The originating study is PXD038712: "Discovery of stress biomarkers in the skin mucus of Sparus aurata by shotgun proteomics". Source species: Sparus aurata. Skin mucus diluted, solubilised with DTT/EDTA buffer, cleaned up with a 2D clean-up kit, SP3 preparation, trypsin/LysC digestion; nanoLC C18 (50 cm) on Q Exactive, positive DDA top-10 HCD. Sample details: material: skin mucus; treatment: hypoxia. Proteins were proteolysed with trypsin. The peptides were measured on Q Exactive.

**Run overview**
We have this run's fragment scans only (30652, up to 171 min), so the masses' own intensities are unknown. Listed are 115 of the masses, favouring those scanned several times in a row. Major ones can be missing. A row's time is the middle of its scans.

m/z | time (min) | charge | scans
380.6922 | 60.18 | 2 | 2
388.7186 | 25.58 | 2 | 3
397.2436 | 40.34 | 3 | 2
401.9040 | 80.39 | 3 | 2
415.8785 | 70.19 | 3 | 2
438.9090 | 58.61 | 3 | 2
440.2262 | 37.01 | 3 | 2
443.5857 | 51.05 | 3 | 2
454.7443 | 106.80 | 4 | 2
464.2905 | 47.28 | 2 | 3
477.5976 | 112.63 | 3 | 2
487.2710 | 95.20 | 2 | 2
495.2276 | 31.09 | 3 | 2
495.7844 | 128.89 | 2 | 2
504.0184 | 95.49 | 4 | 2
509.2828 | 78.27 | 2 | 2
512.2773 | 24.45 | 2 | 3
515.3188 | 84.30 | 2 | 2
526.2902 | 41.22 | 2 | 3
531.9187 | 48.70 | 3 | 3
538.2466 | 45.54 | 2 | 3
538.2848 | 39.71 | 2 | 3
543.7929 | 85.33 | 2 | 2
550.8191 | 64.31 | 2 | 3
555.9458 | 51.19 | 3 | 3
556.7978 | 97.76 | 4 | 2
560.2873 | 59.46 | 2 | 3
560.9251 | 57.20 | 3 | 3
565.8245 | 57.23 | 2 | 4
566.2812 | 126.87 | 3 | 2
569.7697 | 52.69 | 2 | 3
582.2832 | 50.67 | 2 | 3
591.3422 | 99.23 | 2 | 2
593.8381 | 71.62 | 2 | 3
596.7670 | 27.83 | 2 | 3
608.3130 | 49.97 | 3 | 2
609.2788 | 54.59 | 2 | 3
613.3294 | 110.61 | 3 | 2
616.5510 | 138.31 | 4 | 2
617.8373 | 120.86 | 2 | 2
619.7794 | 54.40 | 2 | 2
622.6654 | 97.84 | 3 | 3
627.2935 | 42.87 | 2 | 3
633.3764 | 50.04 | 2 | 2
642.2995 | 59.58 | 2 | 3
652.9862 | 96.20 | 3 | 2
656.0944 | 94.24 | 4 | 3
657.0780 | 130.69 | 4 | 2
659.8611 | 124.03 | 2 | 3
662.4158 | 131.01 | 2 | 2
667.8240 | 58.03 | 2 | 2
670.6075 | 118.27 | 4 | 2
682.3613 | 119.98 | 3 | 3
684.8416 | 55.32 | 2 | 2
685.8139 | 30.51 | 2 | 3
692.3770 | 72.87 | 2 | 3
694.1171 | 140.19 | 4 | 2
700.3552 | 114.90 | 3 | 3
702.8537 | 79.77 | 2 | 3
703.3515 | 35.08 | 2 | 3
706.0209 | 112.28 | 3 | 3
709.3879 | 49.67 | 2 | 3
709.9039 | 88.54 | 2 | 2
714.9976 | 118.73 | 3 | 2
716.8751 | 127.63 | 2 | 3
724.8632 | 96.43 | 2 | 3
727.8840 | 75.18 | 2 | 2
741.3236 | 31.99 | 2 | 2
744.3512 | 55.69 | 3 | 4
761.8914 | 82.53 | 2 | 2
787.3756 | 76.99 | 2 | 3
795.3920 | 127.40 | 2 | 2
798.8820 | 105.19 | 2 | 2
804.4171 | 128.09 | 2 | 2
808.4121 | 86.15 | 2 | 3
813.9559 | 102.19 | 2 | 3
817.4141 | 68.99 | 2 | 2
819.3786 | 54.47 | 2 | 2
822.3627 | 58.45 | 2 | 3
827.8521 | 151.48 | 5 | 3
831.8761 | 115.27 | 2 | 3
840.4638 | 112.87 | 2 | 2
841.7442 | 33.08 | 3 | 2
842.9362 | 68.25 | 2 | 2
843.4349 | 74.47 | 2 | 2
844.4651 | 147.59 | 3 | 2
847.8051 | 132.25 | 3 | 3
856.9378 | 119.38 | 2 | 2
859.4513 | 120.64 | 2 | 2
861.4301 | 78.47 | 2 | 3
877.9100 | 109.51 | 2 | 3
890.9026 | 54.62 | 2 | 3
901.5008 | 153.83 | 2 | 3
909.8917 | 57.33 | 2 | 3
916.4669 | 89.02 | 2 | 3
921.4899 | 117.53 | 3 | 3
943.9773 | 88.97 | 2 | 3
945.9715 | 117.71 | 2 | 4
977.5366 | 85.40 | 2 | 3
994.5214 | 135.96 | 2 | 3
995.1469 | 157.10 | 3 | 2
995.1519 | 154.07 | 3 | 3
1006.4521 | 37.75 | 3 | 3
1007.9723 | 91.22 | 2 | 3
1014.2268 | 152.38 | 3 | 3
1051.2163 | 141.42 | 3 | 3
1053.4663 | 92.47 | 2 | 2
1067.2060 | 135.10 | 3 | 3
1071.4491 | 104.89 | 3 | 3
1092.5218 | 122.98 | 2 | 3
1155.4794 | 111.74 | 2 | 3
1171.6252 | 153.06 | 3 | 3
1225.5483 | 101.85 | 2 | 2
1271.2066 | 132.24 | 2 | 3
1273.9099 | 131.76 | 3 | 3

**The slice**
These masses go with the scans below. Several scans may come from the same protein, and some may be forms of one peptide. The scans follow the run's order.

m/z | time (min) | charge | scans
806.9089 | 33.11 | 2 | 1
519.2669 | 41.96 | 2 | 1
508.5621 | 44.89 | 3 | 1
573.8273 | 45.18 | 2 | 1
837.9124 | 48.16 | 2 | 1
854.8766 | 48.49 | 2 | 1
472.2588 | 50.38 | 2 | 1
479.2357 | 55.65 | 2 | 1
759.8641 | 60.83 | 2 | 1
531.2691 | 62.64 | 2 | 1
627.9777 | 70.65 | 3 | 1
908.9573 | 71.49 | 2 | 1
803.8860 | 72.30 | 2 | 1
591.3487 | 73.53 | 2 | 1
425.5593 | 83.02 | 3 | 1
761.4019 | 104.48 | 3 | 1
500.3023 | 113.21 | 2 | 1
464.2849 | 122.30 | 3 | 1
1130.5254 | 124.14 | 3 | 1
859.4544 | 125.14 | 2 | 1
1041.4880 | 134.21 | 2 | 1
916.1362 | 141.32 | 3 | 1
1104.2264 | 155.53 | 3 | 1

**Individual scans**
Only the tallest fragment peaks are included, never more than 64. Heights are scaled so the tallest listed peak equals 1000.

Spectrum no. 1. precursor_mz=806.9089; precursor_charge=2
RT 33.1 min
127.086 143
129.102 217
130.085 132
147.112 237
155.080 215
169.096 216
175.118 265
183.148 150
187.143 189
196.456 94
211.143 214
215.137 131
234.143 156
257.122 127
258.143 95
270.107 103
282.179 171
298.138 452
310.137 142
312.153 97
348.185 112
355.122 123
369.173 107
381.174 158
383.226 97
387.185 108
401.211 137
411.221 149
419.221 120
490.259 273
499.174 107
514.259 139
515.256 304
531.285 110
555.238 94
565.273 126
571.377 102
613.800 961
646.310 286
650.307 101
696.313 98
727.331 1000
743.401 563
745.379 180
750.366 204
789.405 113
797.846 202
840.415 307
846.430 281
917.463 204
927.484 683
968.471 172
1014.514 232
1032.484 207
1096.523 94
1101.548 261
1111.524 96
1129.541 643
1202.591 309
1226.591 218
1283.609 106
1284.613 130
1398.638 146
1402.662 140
Assigned peaks: y1-18 129.102 | y1-17 130.085 | y1 147.112 | a2 183.148 | b2 211.143 | y2 234.143 | internal AAN 257.122 | b3 282.179 | internal PAE 298.138 | y3 348.185 | internal SPSP 369.173 | a4 383.226 | y4-18 401.211 | b4 411.221 | y4 419.221 | y5 490.259 | y8 743.401 | y16^2 750.366 | y10 927.484 | y11 1014.514 | y12 1101.548 | y13 1202.591 | y15 1402.662
Peptide matches:
1) LPAETSSPSPGVAANSK (confidence 0.99)
From: SAP domain containing ribonucleoprotein (sarnp, A0A671UZD7)

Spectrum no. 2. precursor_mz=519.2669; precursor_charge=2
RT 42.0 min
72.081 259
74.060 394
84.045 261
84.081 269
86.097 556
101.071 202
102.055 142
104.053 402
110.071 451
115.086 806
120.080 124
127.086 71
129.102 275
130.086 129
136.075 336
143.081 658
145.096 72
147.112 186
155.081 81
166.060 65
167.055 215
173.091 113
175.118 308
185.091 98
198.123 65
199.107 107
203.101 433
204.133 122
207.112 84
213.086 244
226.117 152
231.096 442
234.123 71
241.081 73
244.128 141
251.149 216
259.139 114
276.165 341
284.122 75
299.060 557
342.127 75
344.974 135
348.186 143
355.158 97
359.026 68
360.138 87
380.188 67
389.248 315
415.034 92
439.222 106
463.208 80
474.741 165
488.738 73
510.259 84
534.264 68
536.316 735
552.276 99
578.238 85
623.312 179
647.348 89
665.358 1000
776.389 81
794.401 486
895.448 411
Assigned peaks: immonium T 74.060 | immonium E-18 84.045 | immonium L/I 86.097 | immonium E 102.055 | a2 115.086 | immonium F 120.080 | b2 143.081 | internal AT-28 145.096 | internal AT-18 155.081 | internal AT 173.091 | y1 175.118 | internal TE-28 203.101 | internal TE-18 213.086 | b3-18 226.117 | internal TE 231.096 | b3 244.128 | y2-17 259.139 | y2 276.165 | internal TEE-18 342.127 | b4-18 355.158 | internal TEE 360.138 | y3 389.248 | y7-18^2 439.222 | y8-18^2 474.741 | p-18^2 510.259 | y4 536.316 | y5-18 647.348 | y5 665.358 | y6-18 776.389 | y6 794.401 | y7 895.448
Peptide matches:
1) AATEEFITR (confidence 0.99)
From: Fructose-bisphosphate aldolase (ALDOC, A0A671WRF5)
Probable co-eluting peptide: LHETAAM[Oxidation]AAQHSMVDDGSGK (4+), giving y1 147.112 | y2 204.133 | b2 251.149 | y4 348.186 | b3 380.188 | b5 552.276 | y6 578.238 | b6 623.312

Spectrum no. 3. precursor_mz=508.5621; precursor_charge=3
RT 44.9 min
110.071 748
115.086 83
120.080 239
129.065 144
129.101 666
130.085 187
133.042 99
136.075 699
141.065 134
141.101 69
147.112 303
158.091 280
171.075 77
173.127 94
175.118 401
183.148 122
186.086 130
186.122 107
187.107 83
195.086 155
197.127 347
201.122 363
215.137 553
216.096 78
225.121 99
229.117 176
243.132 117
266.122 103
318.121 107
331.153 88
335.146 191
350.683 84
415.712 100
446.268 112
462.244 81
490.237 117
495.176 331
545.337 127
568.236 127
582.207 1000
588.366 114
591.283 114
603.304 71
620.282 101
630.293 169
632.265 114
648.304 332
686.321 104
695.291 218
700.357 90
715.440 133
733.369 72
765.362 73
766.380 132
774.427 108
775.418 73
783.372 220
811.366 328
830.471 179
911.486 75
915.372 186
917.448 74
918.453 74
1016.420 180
Assigned peaks: immonium H 110.071 | internal AG 129.065 | immonium C(cam) 133.042 | immonium Y 136.075 | y1-17 158.091 | internal LS-28 173.127 | y1 175.118 | internal GH 195.086 | internal LS 201.122 | a2 215.137 | b2-18 225.121 | b2 243.132 | internal AGH 266.122 | y2-17 318.121 | y2 335.146 | b5-18 490.237 | y3 495.176 | y9-18^2 568.236 | y4 582.207 | b6-18 591.283 | y11-18^2 632.265 | b7-18 648.304 | y5 695.291 | b8-18 811.366 | y7 915.372 | y8 1016.420
Peptide matches:
1) ELAGHTGYLSC[Carbamidomethyl]C[Carbamidomethyl]R (confidence 0.99)
From: Guanine nucleotide binding protein (G protein), beta polypeptide 1a (gnb1a, A0A671U1P6)

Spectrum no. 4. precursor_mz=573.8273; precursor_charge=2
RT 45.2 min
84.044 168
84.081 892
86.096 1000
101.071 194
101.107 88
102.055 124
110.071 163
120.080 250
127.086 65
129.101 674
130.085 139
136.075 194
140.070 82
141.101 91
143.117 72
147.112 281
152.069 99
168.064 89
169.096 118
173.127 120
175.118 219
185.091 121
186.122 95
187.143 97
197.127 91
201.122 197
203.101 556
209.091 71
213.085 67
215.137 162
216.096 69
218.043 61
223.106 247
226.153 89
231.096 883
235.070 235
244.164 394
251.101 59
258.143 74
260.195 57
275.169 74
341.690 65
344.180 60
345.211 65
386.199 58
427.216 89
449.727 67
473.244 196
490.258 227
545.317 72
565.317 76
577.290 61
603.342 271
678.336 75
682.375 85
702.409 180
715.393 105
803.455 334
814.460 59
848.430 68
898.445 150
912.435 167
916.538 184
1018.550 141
Assigned peaks: immonium E-18 84.044 | immonium K-17 84.081 | immonium L/I 86.096 | immonium Q 101.071 | a1 101.107 | immonium E 102.055 | immonium F 120.080 | y1-18 129.101 | y1-17 130.085 | y1 147.112 | b2-17 169.096 | b2 186.122 | y2-18 226.153 | y2 244.164 | y3 345.211 | p-17^2 565.317 | y6 715.393 | y7 814.460 | y9 1018.550
Peptide matches:
1) KGFVEIQTPK (confidence 0.99)
From: Aspartate--tRNA ligase, cytoplasmic (DARS1, A0A671XKG4)

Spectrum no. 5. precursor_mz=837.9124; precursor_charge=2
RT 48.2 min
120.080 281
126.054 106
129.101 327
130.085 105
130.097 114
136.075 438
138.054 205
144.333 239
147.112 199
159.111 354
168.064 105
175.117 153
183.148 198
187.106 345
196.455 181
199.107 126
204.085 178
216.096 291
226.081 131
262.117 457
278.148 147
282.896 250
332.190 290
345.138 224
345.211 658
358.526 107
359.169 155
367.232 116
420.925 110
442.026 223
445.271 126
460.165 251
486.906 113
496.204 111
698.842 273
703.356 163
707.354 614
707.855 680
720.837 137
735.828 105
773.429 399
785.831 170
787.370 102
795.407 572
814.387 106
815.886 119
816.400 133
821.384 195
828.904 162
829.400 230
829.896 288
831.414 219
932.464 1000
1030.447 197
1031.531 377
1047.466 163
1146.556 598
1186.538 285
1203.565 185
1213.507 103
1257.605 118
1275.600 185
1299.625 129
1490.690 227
Assigned peaks: immonium F 120.080 | y1 175.117 | b2 262.117 | internal ENT 345.138 | b3 359.169 | internal PIGV 367.232 | y12-17^2 698.842 | y5 703.356 | y12^2 707.354 | y12^2 isotope 707.855 | y6-17 787.370 | p-18^2 828.904 | p-17^2 829.400 | p-17^2 isotope 829.896 | y8-17 1030.447 | y8 1047.466 | y9 1146.556 | y10-17 1186.538 | y10 1203.565 | y11-17 1299.625
Peptide matches:
1) FNPIGVENTEENRR (confidence 0.99)
From: Fructose-bisphosphate aldolase (ALDOC, A0A671WRF5)

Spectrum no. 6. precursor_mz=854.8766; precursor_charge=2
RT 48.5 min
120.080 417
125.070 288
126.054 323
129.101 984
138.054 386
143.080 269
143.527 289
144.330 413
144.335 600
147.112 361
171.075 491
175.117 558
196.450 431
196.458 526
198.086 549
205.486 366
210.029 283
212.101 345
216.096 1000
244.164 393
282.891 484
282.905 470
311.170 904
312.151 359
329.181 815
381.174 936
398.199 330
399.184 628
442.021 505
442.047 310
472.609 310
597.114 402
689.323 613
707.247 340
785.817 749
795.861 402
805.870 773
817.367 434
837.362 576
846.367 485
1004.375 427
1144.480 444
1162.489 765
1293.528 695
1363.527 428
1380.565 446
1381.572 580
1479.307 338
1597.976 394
Assigned peaks: b2-18 198.086 | b2 216.096 | b3-18 311.170 | b3-17 312.151 | b3 329.181 | b4-18 398.199 | b4-17 399.184 | y8 817.367 | p-17^2 846.367 | y12-18 1144.480 | y12 1162.489 | y13 1293.528 | y14-17 1363.527 | y14 1380.565 | y14 isotope 1381.572
Peptide matches:
1) QSISMGSSNSHTDSTGL (confidence 0.90)
From: Polyribonucleotide nucleotidyltransferase 1, mitochondrial (PNPT1, A0A671Y2Y6)

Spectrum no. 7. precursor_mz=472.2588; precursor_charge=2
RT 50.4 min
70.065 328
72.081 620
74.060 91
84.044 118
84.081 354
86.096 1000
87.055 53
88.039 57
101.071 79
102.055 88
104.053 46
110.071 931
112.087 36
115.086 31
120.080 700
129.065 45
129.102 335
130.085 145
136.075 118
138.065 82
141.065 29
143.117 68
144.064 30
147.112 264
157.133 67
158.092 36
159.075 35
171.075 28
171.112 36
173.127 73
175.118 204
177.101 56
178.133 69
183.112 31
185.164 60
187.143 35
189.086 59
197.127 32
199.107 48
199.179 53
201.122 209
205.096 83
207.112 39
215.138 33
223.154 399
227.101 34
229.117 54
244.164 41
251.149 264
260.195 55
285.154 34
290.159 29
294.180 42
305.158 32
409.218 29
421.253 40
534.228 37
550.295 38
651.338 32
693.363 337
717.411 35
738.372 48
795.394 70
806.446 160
Assigned peaks: immonium L/I 86.096 | immonium N 87.055 | immonium H 110.071 | immonium R-17 112.087 | immonium F 120.080 | internal LG-28 143.117 | y1-17 158.092 | internal LG 171.112 | internal LS-28 173.127 | y1 175.118 | internal LS-18 183.112 | internal LS 201.122 | a2 223.154 | b2 251.149 | internal LGN 285.154 | b3-18 290.159 | y2-17 305.158 | y3 409.218 | y6 693.363 | y7 806.446
Peptide matches:
1) HLGNLSFR (confidence 0.50)
2) HLGNISFR (confidence 0.50)
The sequence fits with Ile and with Leu.
From: Osteoclast-stimulating factor 1 (myo1eb, A0A671UE07)

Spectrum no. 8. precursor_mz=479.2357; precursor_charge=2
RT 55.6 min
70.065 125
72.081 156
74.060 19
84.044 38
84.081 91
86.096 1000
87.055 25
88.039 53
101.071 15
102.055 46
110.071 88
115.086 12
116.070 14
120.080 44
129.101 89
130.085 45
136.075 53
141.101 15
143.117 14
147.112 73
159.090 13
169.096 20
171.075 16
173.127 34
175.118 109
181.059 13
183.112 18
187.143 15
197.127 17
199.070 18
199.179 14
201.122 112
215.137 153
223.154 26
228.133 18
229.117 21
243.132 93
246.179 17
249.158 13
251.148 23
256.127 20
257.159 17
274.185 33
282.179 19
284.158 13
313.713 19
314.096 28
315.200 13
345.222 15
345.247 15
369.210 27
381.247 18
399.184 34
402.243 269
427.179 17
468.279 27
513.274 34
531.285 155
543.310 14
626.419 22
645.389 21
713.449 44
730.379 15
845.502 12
Assigned peaks: immonium V 72.081 | a1 84.044 | immonium L/I 86.096 | immonium D 88.039 | immonium Q 101.071 | immonium E 102.055 | a2 171.075 | y1 175.118 | b2-18 181.059 | b2 199.070 | internal DL-28 201.122 | internal LE-28 215.137 | internal GAV 228.133 | internal DL 229.117 | internal LE 243.132 | y2-17 257.159 | y2 274.185 | b3 314.096 | y3 345.222 | a4 399.184 | y4 402.243 | b4 427.179 | y5-18 513.274 | y5 531.285
Peptide matches:
1) [Gln->pyro-Glu]-QSDLEGAVR (confidence 0.99)
From: Caveolae associated protein 2a (CAVIN2, A0A671W2Q9)

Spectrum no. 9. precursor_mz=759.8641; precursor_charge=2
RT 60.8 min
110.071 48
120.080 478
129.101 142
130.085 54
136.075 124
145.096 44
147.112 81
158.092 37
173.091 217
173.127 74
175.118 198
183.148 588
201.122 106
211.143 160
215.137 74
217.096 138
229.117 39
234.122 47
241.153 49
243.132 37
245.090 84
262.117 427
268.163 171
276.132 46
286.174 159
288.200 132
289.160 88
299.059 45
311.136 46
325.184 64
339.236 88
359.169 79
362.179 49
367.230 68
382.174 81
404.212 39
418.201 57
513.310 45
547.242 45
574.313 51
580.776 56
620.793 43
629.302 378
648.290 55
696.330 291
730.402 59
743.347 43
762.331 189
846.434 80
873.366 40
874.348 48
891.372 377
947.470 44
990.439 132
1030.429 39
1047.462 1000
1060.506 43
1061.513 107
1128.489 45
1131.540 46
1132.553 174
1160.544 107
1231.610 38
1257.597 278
Against scan 5, the neutral mass is about 156.10 Da lighter. The peaks in common include scan 5's b2, b3 and y1. Shifted by that mass, divided by the ion's charge: scan 5's y8 to 891.372 (y7 here), y9 to 990.439 (y8 here), y10 to 1047.462 (y9 here), y12^2 to 629.302 (y11^2 here).
Assigned peaks: immonium F 120.080 | y1-17 158.092 | y1 175.118 | internal PI-28 183.148 | internal VE-28 201.122 | internal PI 211.143 | internal VE 229.117 | a2 234.122 | b2-17 245.090 | b2 262.117 | internal PIG 268.163 | y2 289.160 | internal NPI 325.184 | b3 359.169 | internal PIGV 367.230 | y3 418.201 | y4 547.242 | y10^2 580.776 | y11-17^2 620.793 | y11^2 629.302 | y5 648.290 | y6 762.331 | y7-18 873.366 | y7-17 874.348 | y7 891.372 | y8 990.439 | y9-17 1030.429 | y9 1047.462 | y10 1160.544 | y11 1257.597
Peptide matches:
1) FNPIGVENTEENR (confidence 0.99)
From: Fructose-bisphosphate aldolase (ALDOC, A0A671WRF5)

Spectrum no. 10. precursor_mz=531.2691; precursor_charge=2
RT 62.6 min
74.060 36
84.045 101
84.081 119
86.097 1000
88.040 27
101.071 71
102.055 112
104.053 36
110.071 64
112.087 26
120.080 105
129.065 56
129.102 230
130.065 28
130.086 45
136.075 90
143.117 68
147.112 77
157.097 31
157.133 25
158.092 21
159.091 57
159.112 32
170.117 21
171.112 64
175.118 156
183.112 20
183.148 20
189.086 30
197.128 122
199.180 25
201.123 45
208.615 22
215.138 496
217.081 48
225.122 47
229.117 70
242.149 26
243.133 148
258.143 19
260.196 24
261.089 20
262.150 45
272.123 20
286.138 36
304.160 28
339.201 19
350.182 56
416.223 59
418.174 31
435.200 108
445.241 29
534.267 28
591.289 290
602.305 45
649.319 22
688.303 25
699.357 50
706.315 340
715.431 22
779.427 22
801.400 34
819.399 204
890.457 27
Assigned peaks: immonium E-18 84.045 | immonium L/I 86.097 | immonium D 88.040 | a1 102.055 | immonium M 104.053 | immonium R-17 112.087 | internal GV-28 129.102 | internal GV 157.097 | y1-17 158.092 | y1 175.118 | internal ID-28 201.123 | a2 215.138 | b2-18 225.122 | internal ID 229.117 | b2 243.133 | internal ME 261.089 | internal DGV 272.123 | internal IDG 286.138 | y2 304.160 | y3-17 418.174 | y3 435.200 | y4 534.267 | y5 591.289 | y6-18 688.303 | y6 706.315 | y7 819.399
Peptide matches:
1) EIIDGVMER (confidence 0.99)
From: Tubulin alpha chain (tuba5, A0A671U7Z7)

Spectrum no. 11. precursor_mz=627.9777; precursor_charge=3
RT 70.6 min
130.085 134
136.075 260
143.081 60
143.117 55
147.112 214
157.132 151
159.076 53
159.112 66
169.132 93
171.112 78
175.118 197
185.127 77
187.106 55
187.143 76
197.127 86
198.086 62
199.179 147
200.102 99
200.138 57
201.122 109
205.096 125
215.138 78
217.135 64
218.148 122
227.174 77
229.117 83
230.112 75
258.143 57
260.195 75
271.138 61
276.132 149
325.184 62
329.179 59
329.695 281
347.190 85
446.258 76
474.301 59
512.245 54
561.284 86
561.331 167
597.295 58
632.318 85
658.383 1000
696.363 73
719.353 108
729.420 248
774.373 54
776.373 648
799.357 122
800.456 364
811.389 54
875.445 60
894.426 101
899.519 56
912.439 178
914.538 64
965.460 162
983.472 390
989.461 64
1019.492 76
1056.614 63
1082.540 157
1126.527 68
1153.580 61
Assigned peaks: y1-17 130.085 | y1 147.112 | y2-18 200.138 | y2-17 201.122 | b2 205.096 | y2 218.148 | b3 276.132 | y3-18 329.179 | y3 347.190 | y4 446.258 | y5 561.284 | y6 632.318 | y7 719.353 | b9-18 774.373 | y8 776.373 | y9 875.445 | b12-18 989.461 | y11 1019.492
Peptide matches:
1) FGALTSAGSAGSVGSADVEAK (confidence 0.99)
From: SAP domain containing ribonucleoprotein (sarnp, A0A671UZD7)
Probable co-eluting peptide: ALSTSHVDTAVAAPSSVLR (3+), giving y1 175.118 | b2 185.127 | y4 474.301 | y5 561.331 | b6 597.295 | y6 658.383 | b7 696.363 | y7 729.420 | y8 800.456 | b8 811.389 | y9 899.519 | b9 912.439 | b10 983.472 | b11 1082.540 | b12 1153.580

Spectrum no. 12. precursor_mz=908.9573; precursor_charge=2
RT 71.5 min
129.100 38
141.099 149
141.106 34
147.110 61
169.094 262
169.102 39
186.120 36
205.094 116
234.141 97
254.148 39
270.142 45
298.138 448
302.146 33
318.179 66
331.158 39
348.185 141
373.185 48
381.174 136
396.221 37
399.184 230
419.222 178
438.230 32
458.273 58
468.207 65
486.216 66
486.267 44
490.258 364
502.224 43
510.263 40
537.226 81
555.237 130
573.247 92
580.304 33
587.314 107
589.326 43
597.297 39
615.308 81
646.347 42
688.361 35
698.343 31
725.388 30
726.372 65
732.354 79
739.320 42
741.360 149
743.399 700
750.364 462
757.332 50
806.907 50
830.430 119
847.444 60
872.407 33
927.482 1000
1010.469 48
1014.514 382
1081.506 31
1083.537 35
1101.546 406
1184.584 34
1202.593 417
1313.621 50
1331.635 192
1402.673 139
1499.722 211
Against scan 1, the neutral mass is about 204.10 Da heavier. Shared peaks include scan 1's y5, y8, y10, y11, y12, y13, y15 and y16^2. Moved by the same mass: that scan's b3 to 486.267 (b5 here), b4 to 615.308 (b6 here).
Assigned peaks: y1-18 129.100 | y1 147.110 | internal PA 169.094 | b2 205.094 | y2 234.141 | internal PGV 254.148 | internal PAE 298.138 | b3 318.179 | y3-17 331.158 | y3 348.185 | internal PGVAA 396.221 | internal PAET 399.184 | y4 419.222 | internal PSPGV 438.230 | a5 458.273 | internal PAETS 486.216 | b5 486.267 | y5 490.258 | internal PGVAAN 510.263 | internal PAETSS 573.247 | a6 587.314 | y6 589.326 | b6-18 597.297 | b6 615.308 | y7 646.347 | b7-18 698.343 | y8-18 725.388 | y8-17 726.372 | y16-18^2 741.360 | y8 743.399 | y16^2 750.364 | y17^2 806.907 | y9 830.430 | b9-18 872.407 | y10 927.482 | y11 1014.514 | y12-18 1083.537 | y12 1101.546 | y13-18 1184.584 | y13 1202.593 | y14-18 1313.621 | y14 1331.635 | y15 1402.673 | y16 1499.722
Peptide matches:
1) FGLPAETSSPSPGVAANSK (confidence 0.99)
From: SAP domain containing ribonucleoprotein (sarnp, A0A671UZD7)

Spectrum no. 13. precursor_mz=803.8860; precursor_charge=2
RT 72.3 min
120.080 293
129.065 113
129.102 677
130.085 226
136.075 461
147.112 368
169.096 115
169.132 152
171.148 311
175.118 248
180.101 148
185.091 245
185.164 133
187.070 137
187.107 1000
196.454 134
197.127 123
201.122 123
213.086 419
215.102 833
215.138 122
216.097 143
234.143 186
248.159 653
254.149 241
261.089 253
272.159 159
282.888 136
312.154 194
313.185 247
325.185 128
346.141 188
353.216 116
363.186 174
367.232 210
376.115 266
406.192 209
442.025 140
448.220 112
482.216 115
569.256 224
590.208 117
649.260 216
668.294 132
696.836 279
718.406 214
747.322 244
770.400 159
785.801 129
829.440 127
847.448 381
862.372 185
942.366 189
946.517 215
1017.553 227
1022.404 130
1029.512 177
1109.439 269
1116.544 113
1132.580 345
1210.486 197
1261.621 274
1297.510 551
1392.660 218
Assigned peaks: y1-18 129.102 | y1-17 130.085 | y1 147.112 | a2 187.107 | b2 215.102 | y2 248.159 | b3 346.141 | y3 363.186 | internal MED 376.115 | b5 590.208 | y12^2 696.836 | y6 718.406 | y7-18 829.440 | y7 847.448 | y8 946.517 | y9 1017.553 | y10 1132.580 | y11 1261.621 | y12 1392.660
Peptide matches:
1) DVMEDAVENKLDTK (confidence 0.99)
From: Syntaxin binding protein 3 (STXBP3, A0A671TQL4)

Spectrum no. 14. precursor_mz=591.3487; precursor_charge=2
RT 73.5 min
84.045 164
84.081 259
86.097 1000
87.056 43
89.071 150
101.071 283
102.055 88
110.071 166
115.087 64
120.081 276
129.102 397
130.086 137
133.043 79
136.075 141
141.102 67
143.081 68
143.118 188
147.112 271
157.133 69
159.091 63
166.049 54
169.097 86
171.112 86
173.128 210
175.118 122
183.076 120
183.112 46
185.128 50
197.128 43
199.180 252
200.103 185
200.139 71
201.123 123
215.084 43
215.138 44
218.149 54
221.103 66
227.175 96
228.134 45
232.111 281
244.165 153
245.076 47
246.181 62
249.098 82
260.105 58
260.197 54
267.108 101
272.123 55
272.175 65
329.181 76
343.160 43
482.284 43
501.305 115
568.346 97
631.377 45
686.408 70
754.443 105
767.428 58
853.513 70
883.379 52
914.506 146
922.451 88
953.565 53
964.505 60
Assigned peaks: immonium Q-17 84.045 | immonium K-17 84.081 | immonium L/I 86.097 | immonium Q 101.071 | y1-18 129.102 | y1-17 130.086 | y1 147.112 | a2 173.128 | b2-18 183.112 | b2 201.123 | y2 244.165 | b3 329.181 | y10-18^2 482.284 | y6 568.346 | y8 754.443 | y9 853.513
Peptide matches:
1) SLQVSVGPGLPK (confidence 0.99)
From: a variant or close relative of Osteoclast-stimulating factor 1 (myo1eb, A0A671UE07)

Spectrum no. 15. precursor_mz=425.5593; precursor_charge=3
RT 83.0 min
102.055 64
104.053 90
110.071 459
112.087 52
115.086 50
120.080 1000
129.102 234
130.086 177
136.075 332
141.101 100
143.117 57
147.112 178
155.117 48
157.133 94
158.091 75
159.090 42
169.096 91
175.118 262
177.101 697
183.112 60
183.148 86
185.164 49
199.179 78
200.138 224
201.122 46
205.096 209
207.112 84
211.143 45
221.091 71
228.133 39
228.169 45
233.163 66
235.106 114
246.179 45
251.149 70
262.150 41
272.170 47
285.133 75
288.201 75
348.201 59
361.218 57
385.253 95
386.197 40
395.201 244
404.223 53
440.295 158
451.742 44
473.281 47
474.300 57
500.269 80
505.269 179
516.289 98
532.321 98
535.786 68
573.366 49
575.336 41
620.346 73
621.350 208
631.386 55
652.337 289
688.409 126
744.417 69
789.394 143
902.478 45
Assigned peaks: immonium H 110.071 | immonium R-17 112.087 | immonium F 120.080 | internal AP-28 141.101 | y1-17 158.091 | internal AP 169.096 | y1 175.118 | a2 177.101 | internal PL-28 183.148 | b2 205.096 | internal PL 211.143 | internal LH 251.149 | y2 262.150 | internal HF 285.133 | internal PLH 348.201 | y7-18^2 386.197 | y7^2 395.201 | y4 404.223 | y8^2 451.742 | y9^2 500.269 | y5 505.269 | y10^2 535.786 | y6 652.337 | y7 789.394 | y8 902.478
Peptide matches:
1) GFAPLHFTAASR (confidence 0.99)
From: Ankyrin repeat domain 28 (ANKRD28, A0A671UMC1)

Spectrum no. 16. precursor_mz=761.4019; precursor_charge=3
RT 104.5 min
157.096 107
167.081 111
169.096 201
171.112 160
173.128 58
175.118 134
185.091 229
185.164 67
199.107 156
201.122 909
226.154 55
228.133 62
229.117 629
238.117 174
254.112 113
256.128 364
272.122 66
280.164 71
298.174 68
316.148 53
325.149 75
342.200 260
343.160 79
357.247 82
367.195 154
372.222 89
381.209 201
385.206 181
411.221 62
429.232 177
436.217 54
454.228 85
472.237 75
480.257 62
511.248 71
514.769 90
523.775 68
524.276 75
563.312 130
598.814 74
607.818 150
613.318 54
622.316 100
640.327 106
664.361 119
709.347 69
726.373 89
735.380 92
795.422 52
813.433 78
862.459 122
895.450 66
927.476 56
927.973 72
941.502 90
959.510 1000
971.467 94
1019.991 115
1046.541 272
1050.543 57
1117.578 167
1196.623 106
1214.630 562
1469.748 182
Assigned peaks: internal SP-28 157.096 | internal SP-18 167.081 | internal AP 169.096 | internal PT-28 171.112 | y1 175.118 | internal SP 185.091 | internal PT 199.107 | a2 201.122 | b2 229.117 | internal PSA-18 238.117 | internal SPS-18 254.112 | internal PSA 256.128 | internal SPS 272.122 | internal ISP-18 280.164 | internal ISP 298.174 | b3 342.200 | internal SPSA 343.160 | y7^2 381.209 | internal ISPS 385.206 | b4-18 411.221 | b4 429.232 | internal PASPT 454.228 | y9^2 480.257 | internal PSAPAS 511.248 | y10-18^2 514.769 | y10^2 523.775 | y10^2 isotope 524.276 | y5 563.312 | y12-18^2 598.814 | y12^2 607.818 | b6 613.318 | y6 664.361 | y15-18^2 726.373 | y15^2 735.380 | b8-18 795.422 | b8 813.433 | y8 862.459 | y19^2 927.476 | y19^2 isotope 927.973 | y9-18 941.502 | y9 959.510 | y10 1046.541 | b11-18 1050.543 | y11 1117.578 | y12-18 1196.623 | y12 1214.630 | y15 1469.748
Peptide matches:
1) DIISPSLSPSAPASPTPTSTLSR (confidence 0.99)
From: Caveolae associated protein 2a (CAVIN2, A0A671W2Q9)

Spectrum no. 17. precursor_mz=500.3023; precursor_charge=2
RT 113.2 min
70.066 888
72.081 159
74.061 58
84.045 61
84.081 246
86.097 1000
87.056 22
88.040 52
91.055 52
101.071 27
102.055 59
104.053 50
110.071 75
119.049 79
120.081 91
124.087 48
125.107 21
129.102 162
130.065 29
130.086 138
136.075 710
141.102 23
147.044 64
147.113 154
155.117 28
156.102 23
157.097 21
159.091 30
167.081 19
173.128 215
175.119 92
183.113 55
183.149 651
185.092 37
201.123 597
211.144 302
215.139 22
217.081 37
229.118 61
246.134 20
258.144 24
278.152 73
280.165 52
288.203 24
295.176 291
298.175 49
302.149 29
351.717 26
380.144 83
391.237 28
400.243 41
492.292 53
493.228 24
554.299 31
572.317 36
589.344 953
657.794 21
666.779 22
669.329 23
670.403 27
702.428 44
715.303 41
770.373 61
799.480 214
Assigned peaks: immonium P 70.066 | immonium L/I 86.097 | immonium F 120.081 | internal SP-28 157.097 | internal SP-18 167.081 | a2 173.128 | y1 175.119 | b2-18 183.113 | internal PL-28 183.149 | internal SP 185.092 | b2 201.123 | internal PL 211.144 | b3-18 280.165 | y2 288.203 | y5^2 295.176 | b3 298.175 | internal PGF 302.149 | y6^2 351.717 | y7^2 400.243 | y4 492.292 | y5-17 572.317 | y5 589.344 | y6 702.428 | y7 799.480
Peptide matches:
1) LSPLPGFLR (confidence 0.99)
From: Poly [ADP-ribose] polymerase (LOC115581324, A0A671UDR1)

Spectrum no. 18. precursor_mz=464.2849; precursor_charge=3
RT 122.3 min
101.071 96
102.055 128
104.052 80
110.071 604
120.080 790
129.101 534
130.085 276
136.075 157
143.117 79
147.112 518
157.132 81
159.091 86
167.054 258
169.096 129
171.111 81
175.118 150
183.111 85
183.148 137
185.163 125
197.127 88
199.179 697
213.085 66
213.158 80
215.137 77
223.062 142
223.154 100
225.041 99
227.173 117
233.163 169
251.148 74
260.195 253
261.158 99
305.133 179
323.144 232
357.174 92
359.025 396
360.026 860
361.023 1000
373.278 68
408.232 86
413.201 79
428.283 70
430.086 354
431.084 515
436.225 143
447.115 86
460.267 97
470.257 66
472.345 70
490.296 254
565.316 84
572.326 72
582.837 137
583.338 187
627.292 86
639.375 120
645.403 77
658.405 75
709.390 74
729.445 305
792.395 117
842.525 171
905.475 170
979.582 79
Assigned peaks: immonium Q 101.071 | immonium H 110.071 | y1-18 129.101 | y1-17 130.085 | y1 147.112 | a2 199.179 | b2 227.173 | y2 260.195 | internal GQH 323.144 | internal AADV 357.174 | y3 373.278 | internal IGQH 436.225 | y4 472.345 | y9^2 490.296 | y11^2 582.837 | y11^2 isotope 583.338 | y12^2 639.375 | y6 658.405 | y7 729.445 | y8 842.525 | y9 979.582
Peptide matches:
1) LIGQHIAADVILK (confidence 0.99)
From: Torsin (LOC115592268, A0A671WC14)

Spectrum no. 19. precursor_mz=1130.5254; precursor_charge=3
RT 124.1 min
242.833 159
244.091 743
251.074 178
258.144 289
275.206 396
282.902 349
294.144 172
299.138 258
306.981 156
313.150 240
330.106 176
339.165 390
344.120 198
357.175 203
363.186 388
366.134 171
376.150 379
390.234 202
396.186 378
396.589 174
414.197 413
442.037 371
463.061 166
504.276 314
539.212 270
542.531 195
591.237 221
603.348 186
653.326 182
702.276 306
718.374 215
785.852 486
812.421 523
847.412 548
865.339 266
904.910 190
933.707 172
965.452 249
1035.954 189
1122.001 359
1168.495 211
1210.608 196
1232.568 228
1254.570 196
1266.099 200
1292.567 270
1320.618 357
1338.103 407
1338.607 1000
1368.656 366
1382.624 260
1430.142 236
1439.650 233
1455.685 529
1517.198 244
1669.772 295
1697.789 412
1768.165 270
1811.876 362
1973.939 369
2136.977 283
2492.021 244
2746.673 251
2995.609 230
Assigned peaks: b2 244.091 | internal GVT 258.144 | y2 275.206 | b3-18 339.165 | b3 357.175 | internal PDY 376.150 | y3 390.234 | b4-18 396.186 | b4 414.197 | y4 504.276 | internal PDYY 539.212 | y5 603.348 | internal PDYYY 702.276 | y6 718.374 | b8 812.421 | y7 847.412 | internal PDYYYY 865.339 | y22^2 1338.103 | y22^2 isotope 1338.607 | y12 1368.656 | y24-18^2 1430.142 | y13 1455.685 | y26^2 1517.198 | y15 1697.789 | y17 1973.939 | y18 2136.977
Peptide matches:
1) ENLGVTTPDYYYYLNQSGTYTVEDVNDKK (confidence 0.99)
From: Osteoclast-stimulating factor 1 (myo1eb, A0A671UE07)

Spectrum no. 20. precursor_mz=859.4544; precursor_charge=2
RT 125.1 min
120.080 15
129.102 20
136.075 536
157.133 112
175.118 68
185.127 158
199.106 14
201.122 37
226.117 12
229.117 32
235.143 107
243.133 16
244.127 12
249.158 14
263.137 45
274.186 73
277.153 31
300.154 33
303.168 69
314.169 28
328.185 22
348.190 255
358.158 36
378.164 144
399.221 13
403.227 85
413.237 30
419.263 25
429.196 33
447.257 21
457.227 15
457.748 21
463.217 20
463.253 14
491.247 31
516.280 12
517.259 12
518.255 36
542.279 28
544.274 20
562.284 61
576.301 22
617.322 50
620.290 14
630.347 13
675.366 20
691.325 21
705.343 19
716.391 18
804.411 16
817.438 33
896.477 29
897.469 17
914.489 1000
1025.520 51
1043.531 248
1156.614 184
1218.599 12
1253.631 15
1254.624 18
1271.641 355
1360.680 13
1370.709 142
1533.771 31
Assigned peaks: immonium Y 136.075 | a2 157.133 | y1 175.118 | b2 185.127 | internal PT 199.106 | internal TV 201.122 | internal DL 229.117 | internal YV-28 235.143 | internal LE 243.133 | internal LY-28 249.158 | internal YV 263.137 | y2 274.186 | internal LY 277.153 | internal VVD 314.169 | internal VDL 328.185 | b3 348.190 | internal DLE 358.158 | internal YVD 378.164 | y3 403.227 | a4 419.263 | b4 447.257 | internal VDLE 457.227 | y8^2 457.748 | internal LYVD 491.247 | y4 518.255 | b5-18 544.274 | b5 562.284 | y5 617.322 | b6 675.366 | y6 716.391 | b7 804.411 | y7 817.438 | y8-18 896.477 | y8-17 897.469 | y8 914.489 | y9-18 1025.520 | y9 1043.531 | y10 1156.614 | y11-18 1253.631 | y11-17 1254.624 | y11 1271.641 | y12 1370.709 | y13 1533.771
Peptide matches:
1) ALYVDLEPTVVDEVR (confidence 0.99)
From: Tubulin alpha chain (tuba5, A0A671U7Z7)

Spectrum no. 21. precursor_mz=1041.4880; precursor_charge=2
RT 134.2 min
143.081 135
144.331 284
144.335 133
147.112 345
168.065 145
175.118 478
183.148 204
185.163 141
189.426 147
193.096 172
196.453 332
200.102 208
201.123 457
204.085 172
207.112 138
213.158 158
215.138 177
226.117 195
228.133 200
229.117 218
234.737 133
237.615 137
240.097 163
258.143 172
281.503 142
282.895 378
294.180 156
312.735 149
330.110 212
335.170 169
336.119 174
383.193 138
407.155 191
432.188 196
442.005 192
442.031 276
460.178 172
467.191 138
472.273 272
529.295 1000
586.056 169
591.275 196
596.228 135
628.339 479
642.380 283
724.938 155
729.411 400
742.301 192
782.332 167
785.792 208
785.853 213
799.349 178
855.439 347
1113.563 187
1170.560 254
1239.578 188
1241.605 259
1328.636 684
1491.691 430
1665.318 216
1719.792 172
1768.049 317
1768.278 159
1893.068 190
Assigned peaks: nothing assigned
Peptide matches: not identified

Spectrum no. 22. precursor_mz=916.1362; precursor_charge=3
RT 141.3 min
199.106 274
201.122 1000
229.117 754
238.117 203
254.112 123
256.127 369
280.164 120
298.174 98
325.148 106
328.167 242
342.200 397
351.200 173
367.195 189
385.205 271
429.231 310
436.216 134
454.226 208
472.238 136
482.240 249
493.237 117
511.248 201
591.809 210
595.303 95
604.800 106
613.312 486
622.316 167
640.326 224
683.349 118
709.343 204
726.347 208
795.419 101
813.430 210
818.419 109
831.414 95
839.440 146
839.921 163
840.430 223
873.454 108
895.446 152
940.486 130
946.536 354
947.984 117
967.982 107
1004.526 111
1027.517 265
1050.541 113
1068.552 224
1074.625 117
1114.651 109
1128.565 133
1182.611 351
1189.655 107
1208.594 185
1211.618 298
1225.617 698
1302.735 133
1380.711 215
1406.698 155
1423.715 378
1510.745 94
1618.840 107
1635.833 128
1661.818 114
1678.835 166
Relative to scan 16, this peptide measures about 464.20 Da heavier. Shared peaks include scan 16's b2, b3, b4, b6 and b8. Moved by the same mass: that scan's y5 to 1027.517 (y9 here), y6 to 1128.565 (y10 here), y9 to 1423.715 (y13 here), y10 to 1510.745 (y14 here), y12 to 1678.835 (y16 here).
Assigned peaks: internal PT 199.106 | a2 201.122 | b2 229.117 | internal PSA-18 238.117 | internal PSA 256.127 | internal ISP-18 280.164 | internal ISP 298.174 | b3 342.200 | y3 351.200 | internal ISPS 385.205 | b4 429.231 | internal PASPT 454.226 | y4 482.240 | internal PSAPAS 511.248 | b6-18 595.303 | y11-17^2 604.800 | b6 613.312 | b8-18 795.419 | b8 813.430 | y16-17^2 831.414 | y7 839.440 | y16^2 839.921 | y16^2 isotope 840.430 | y8 940.486 | y9 1027.517 | b11-18 1050.541 | b11 1068.552 | y10 1128.565 | y11-17 1208.594 | y11 1225.617 | y13-17 1406.698 | y13 1423.715 | y14 1510.745 | y16-17 1661.818 | y16 1678.835
Peptide matches:
1) DIISPSLSPSAPASPTPTSTLSR[Deamidated]MGFK (confidence 0.90)
From: Caveolae associated protein 2a (CAVIN2, A0A671W2Q9)

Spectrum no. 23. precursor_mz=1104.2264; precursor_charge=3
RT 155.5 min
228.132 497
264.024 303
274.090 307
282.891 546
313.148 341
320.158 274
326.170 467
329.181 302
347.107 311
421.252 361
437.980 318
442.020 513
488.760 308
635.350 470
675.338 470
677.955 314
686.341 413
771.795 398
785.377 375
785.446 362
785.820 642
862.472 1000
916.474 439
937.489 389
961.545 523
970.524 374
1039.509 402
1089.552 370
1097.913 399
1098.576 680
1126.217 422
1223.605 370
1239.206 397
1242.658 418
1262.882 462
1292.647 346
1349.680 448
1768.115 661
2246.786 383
Assigned peaks: y3 421.252 | y5 635.350 | y13^2 675.338 | y8 862.472 | y9 961.545 | y13 1349.680
Peptide matches:
1) FSSVSFPALGTGQGGVNPSAVADAMVGAVVDFVR picked at isotope +1 (confidence 0.60)
2) anything else (confidence 0.40)
From: Poly [ADP-ribose] polymerase (LOC115581324, A0A671UDR1), if the peptide is right

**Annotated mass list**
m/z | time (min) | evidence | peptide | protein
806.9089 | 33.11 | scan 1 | LPAETSSPSPGVAANSK | sarnp
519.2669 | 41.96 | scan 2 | AATEEFITR | ALDOC
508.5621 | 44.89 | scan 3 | ELAGHTGYLSC[Carbamidomethyl]C[Carbamidomethyl]R | gnb1a
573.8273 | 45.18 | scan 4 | KGFVEIQTPK | DARS1
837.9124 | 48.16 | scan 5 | FNPIGVENTEENRR | ALDOC
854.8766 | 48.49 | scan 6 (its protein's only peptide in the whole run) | QSISMGSSNSHTDSTGL | PNPT1 (rests on one peptide)
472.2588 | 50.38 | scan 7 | HLGNLSFR (I or L uncertain) | myo1eb
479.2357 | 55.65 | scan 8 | [Gln->pyro-Glu]-QSDLEGAVR | CAVIN2
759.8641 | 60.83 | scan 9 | FNPIGVENTEENR | ALDOC
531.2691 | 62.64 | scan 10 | EIIDGVMER | tuba5
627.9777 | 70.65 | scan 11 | FGALTSAGSAGSVGSADVEAK | sarnp
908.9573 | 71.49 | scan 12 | FGLPAETSSPSPGVAANSK | sarnp
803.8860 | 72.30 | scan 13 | DVMEDAVENKLDTK | STXBP3
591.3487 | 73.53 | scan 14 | SLQVSVGPGLPK | a variant or close relative of myo1eb
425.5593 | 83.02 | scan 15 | GFAPLHFTAASR | ANKRD28
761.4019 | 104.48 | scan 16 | DIISPSLSPSAPASPTPTSTLSR | CAVIN2
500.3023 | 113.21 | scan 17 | LSPLPGFLR | Poly [ADP-ribose] polymerase (A0A671UDR1)
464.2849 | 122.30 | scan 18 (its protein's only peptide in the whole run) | LIGQHIAADVILK | Torsin (A0A671WC14) (rests on one peptide)
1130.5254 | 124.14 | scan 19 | ENLGVTTPDYYYYLNQSGTYTVEDVNDKK | myo1eb
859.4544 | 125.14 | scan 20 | ALYVDLEPTVVDEVR | tuba5
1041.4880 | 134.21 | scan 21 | unassigned | -
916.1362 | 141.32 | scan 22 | DIISPSLSPSAPASPTPTSTLSR[Deamidated]MGFK | CAVIN2
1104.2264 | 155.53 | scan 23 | FSSVSFPALGTGQGGVNPSAVADAMVGAVVDFVR picked at isotope +1 (uncertain) | Poly [ADP-ribose] polymerase (A0A671UDR1), if the peptide is right

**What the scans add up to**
- Scans 1, 11 and 12: 3 peptides of SAP domain containing ribonucleoprotein (sarnp, A0A671UZD7). These scans cover residues 132-150 and 189-209 of its 220 residues.
- Scans 2, 5 and 9: 3 peptides of Fructose-bisphosphate aldolase (ALDOC, A0A671WRF5). These scans cover residues 105-118 and 384-392 of its 424 residues.
- Scans 7, 14 and 19: 3 peptides of Osteoclast-stimulating factor 1 (myo1eb, A0A671UE07) or of its close relatives.
- Scans 8, 16 and 22: 3 peptides of Caveolae associated protein 2a (CAVIN2, A0A671W2Q9). These scans cover residues 33-59 and 108-116 of its 503 residues.
- Scans 10 and 20: 2 peptides of Tubulin alpha chain (tuba5, A0A671U7Z7). These scans cover residues 66-80 and 114-122 of its 450 residues.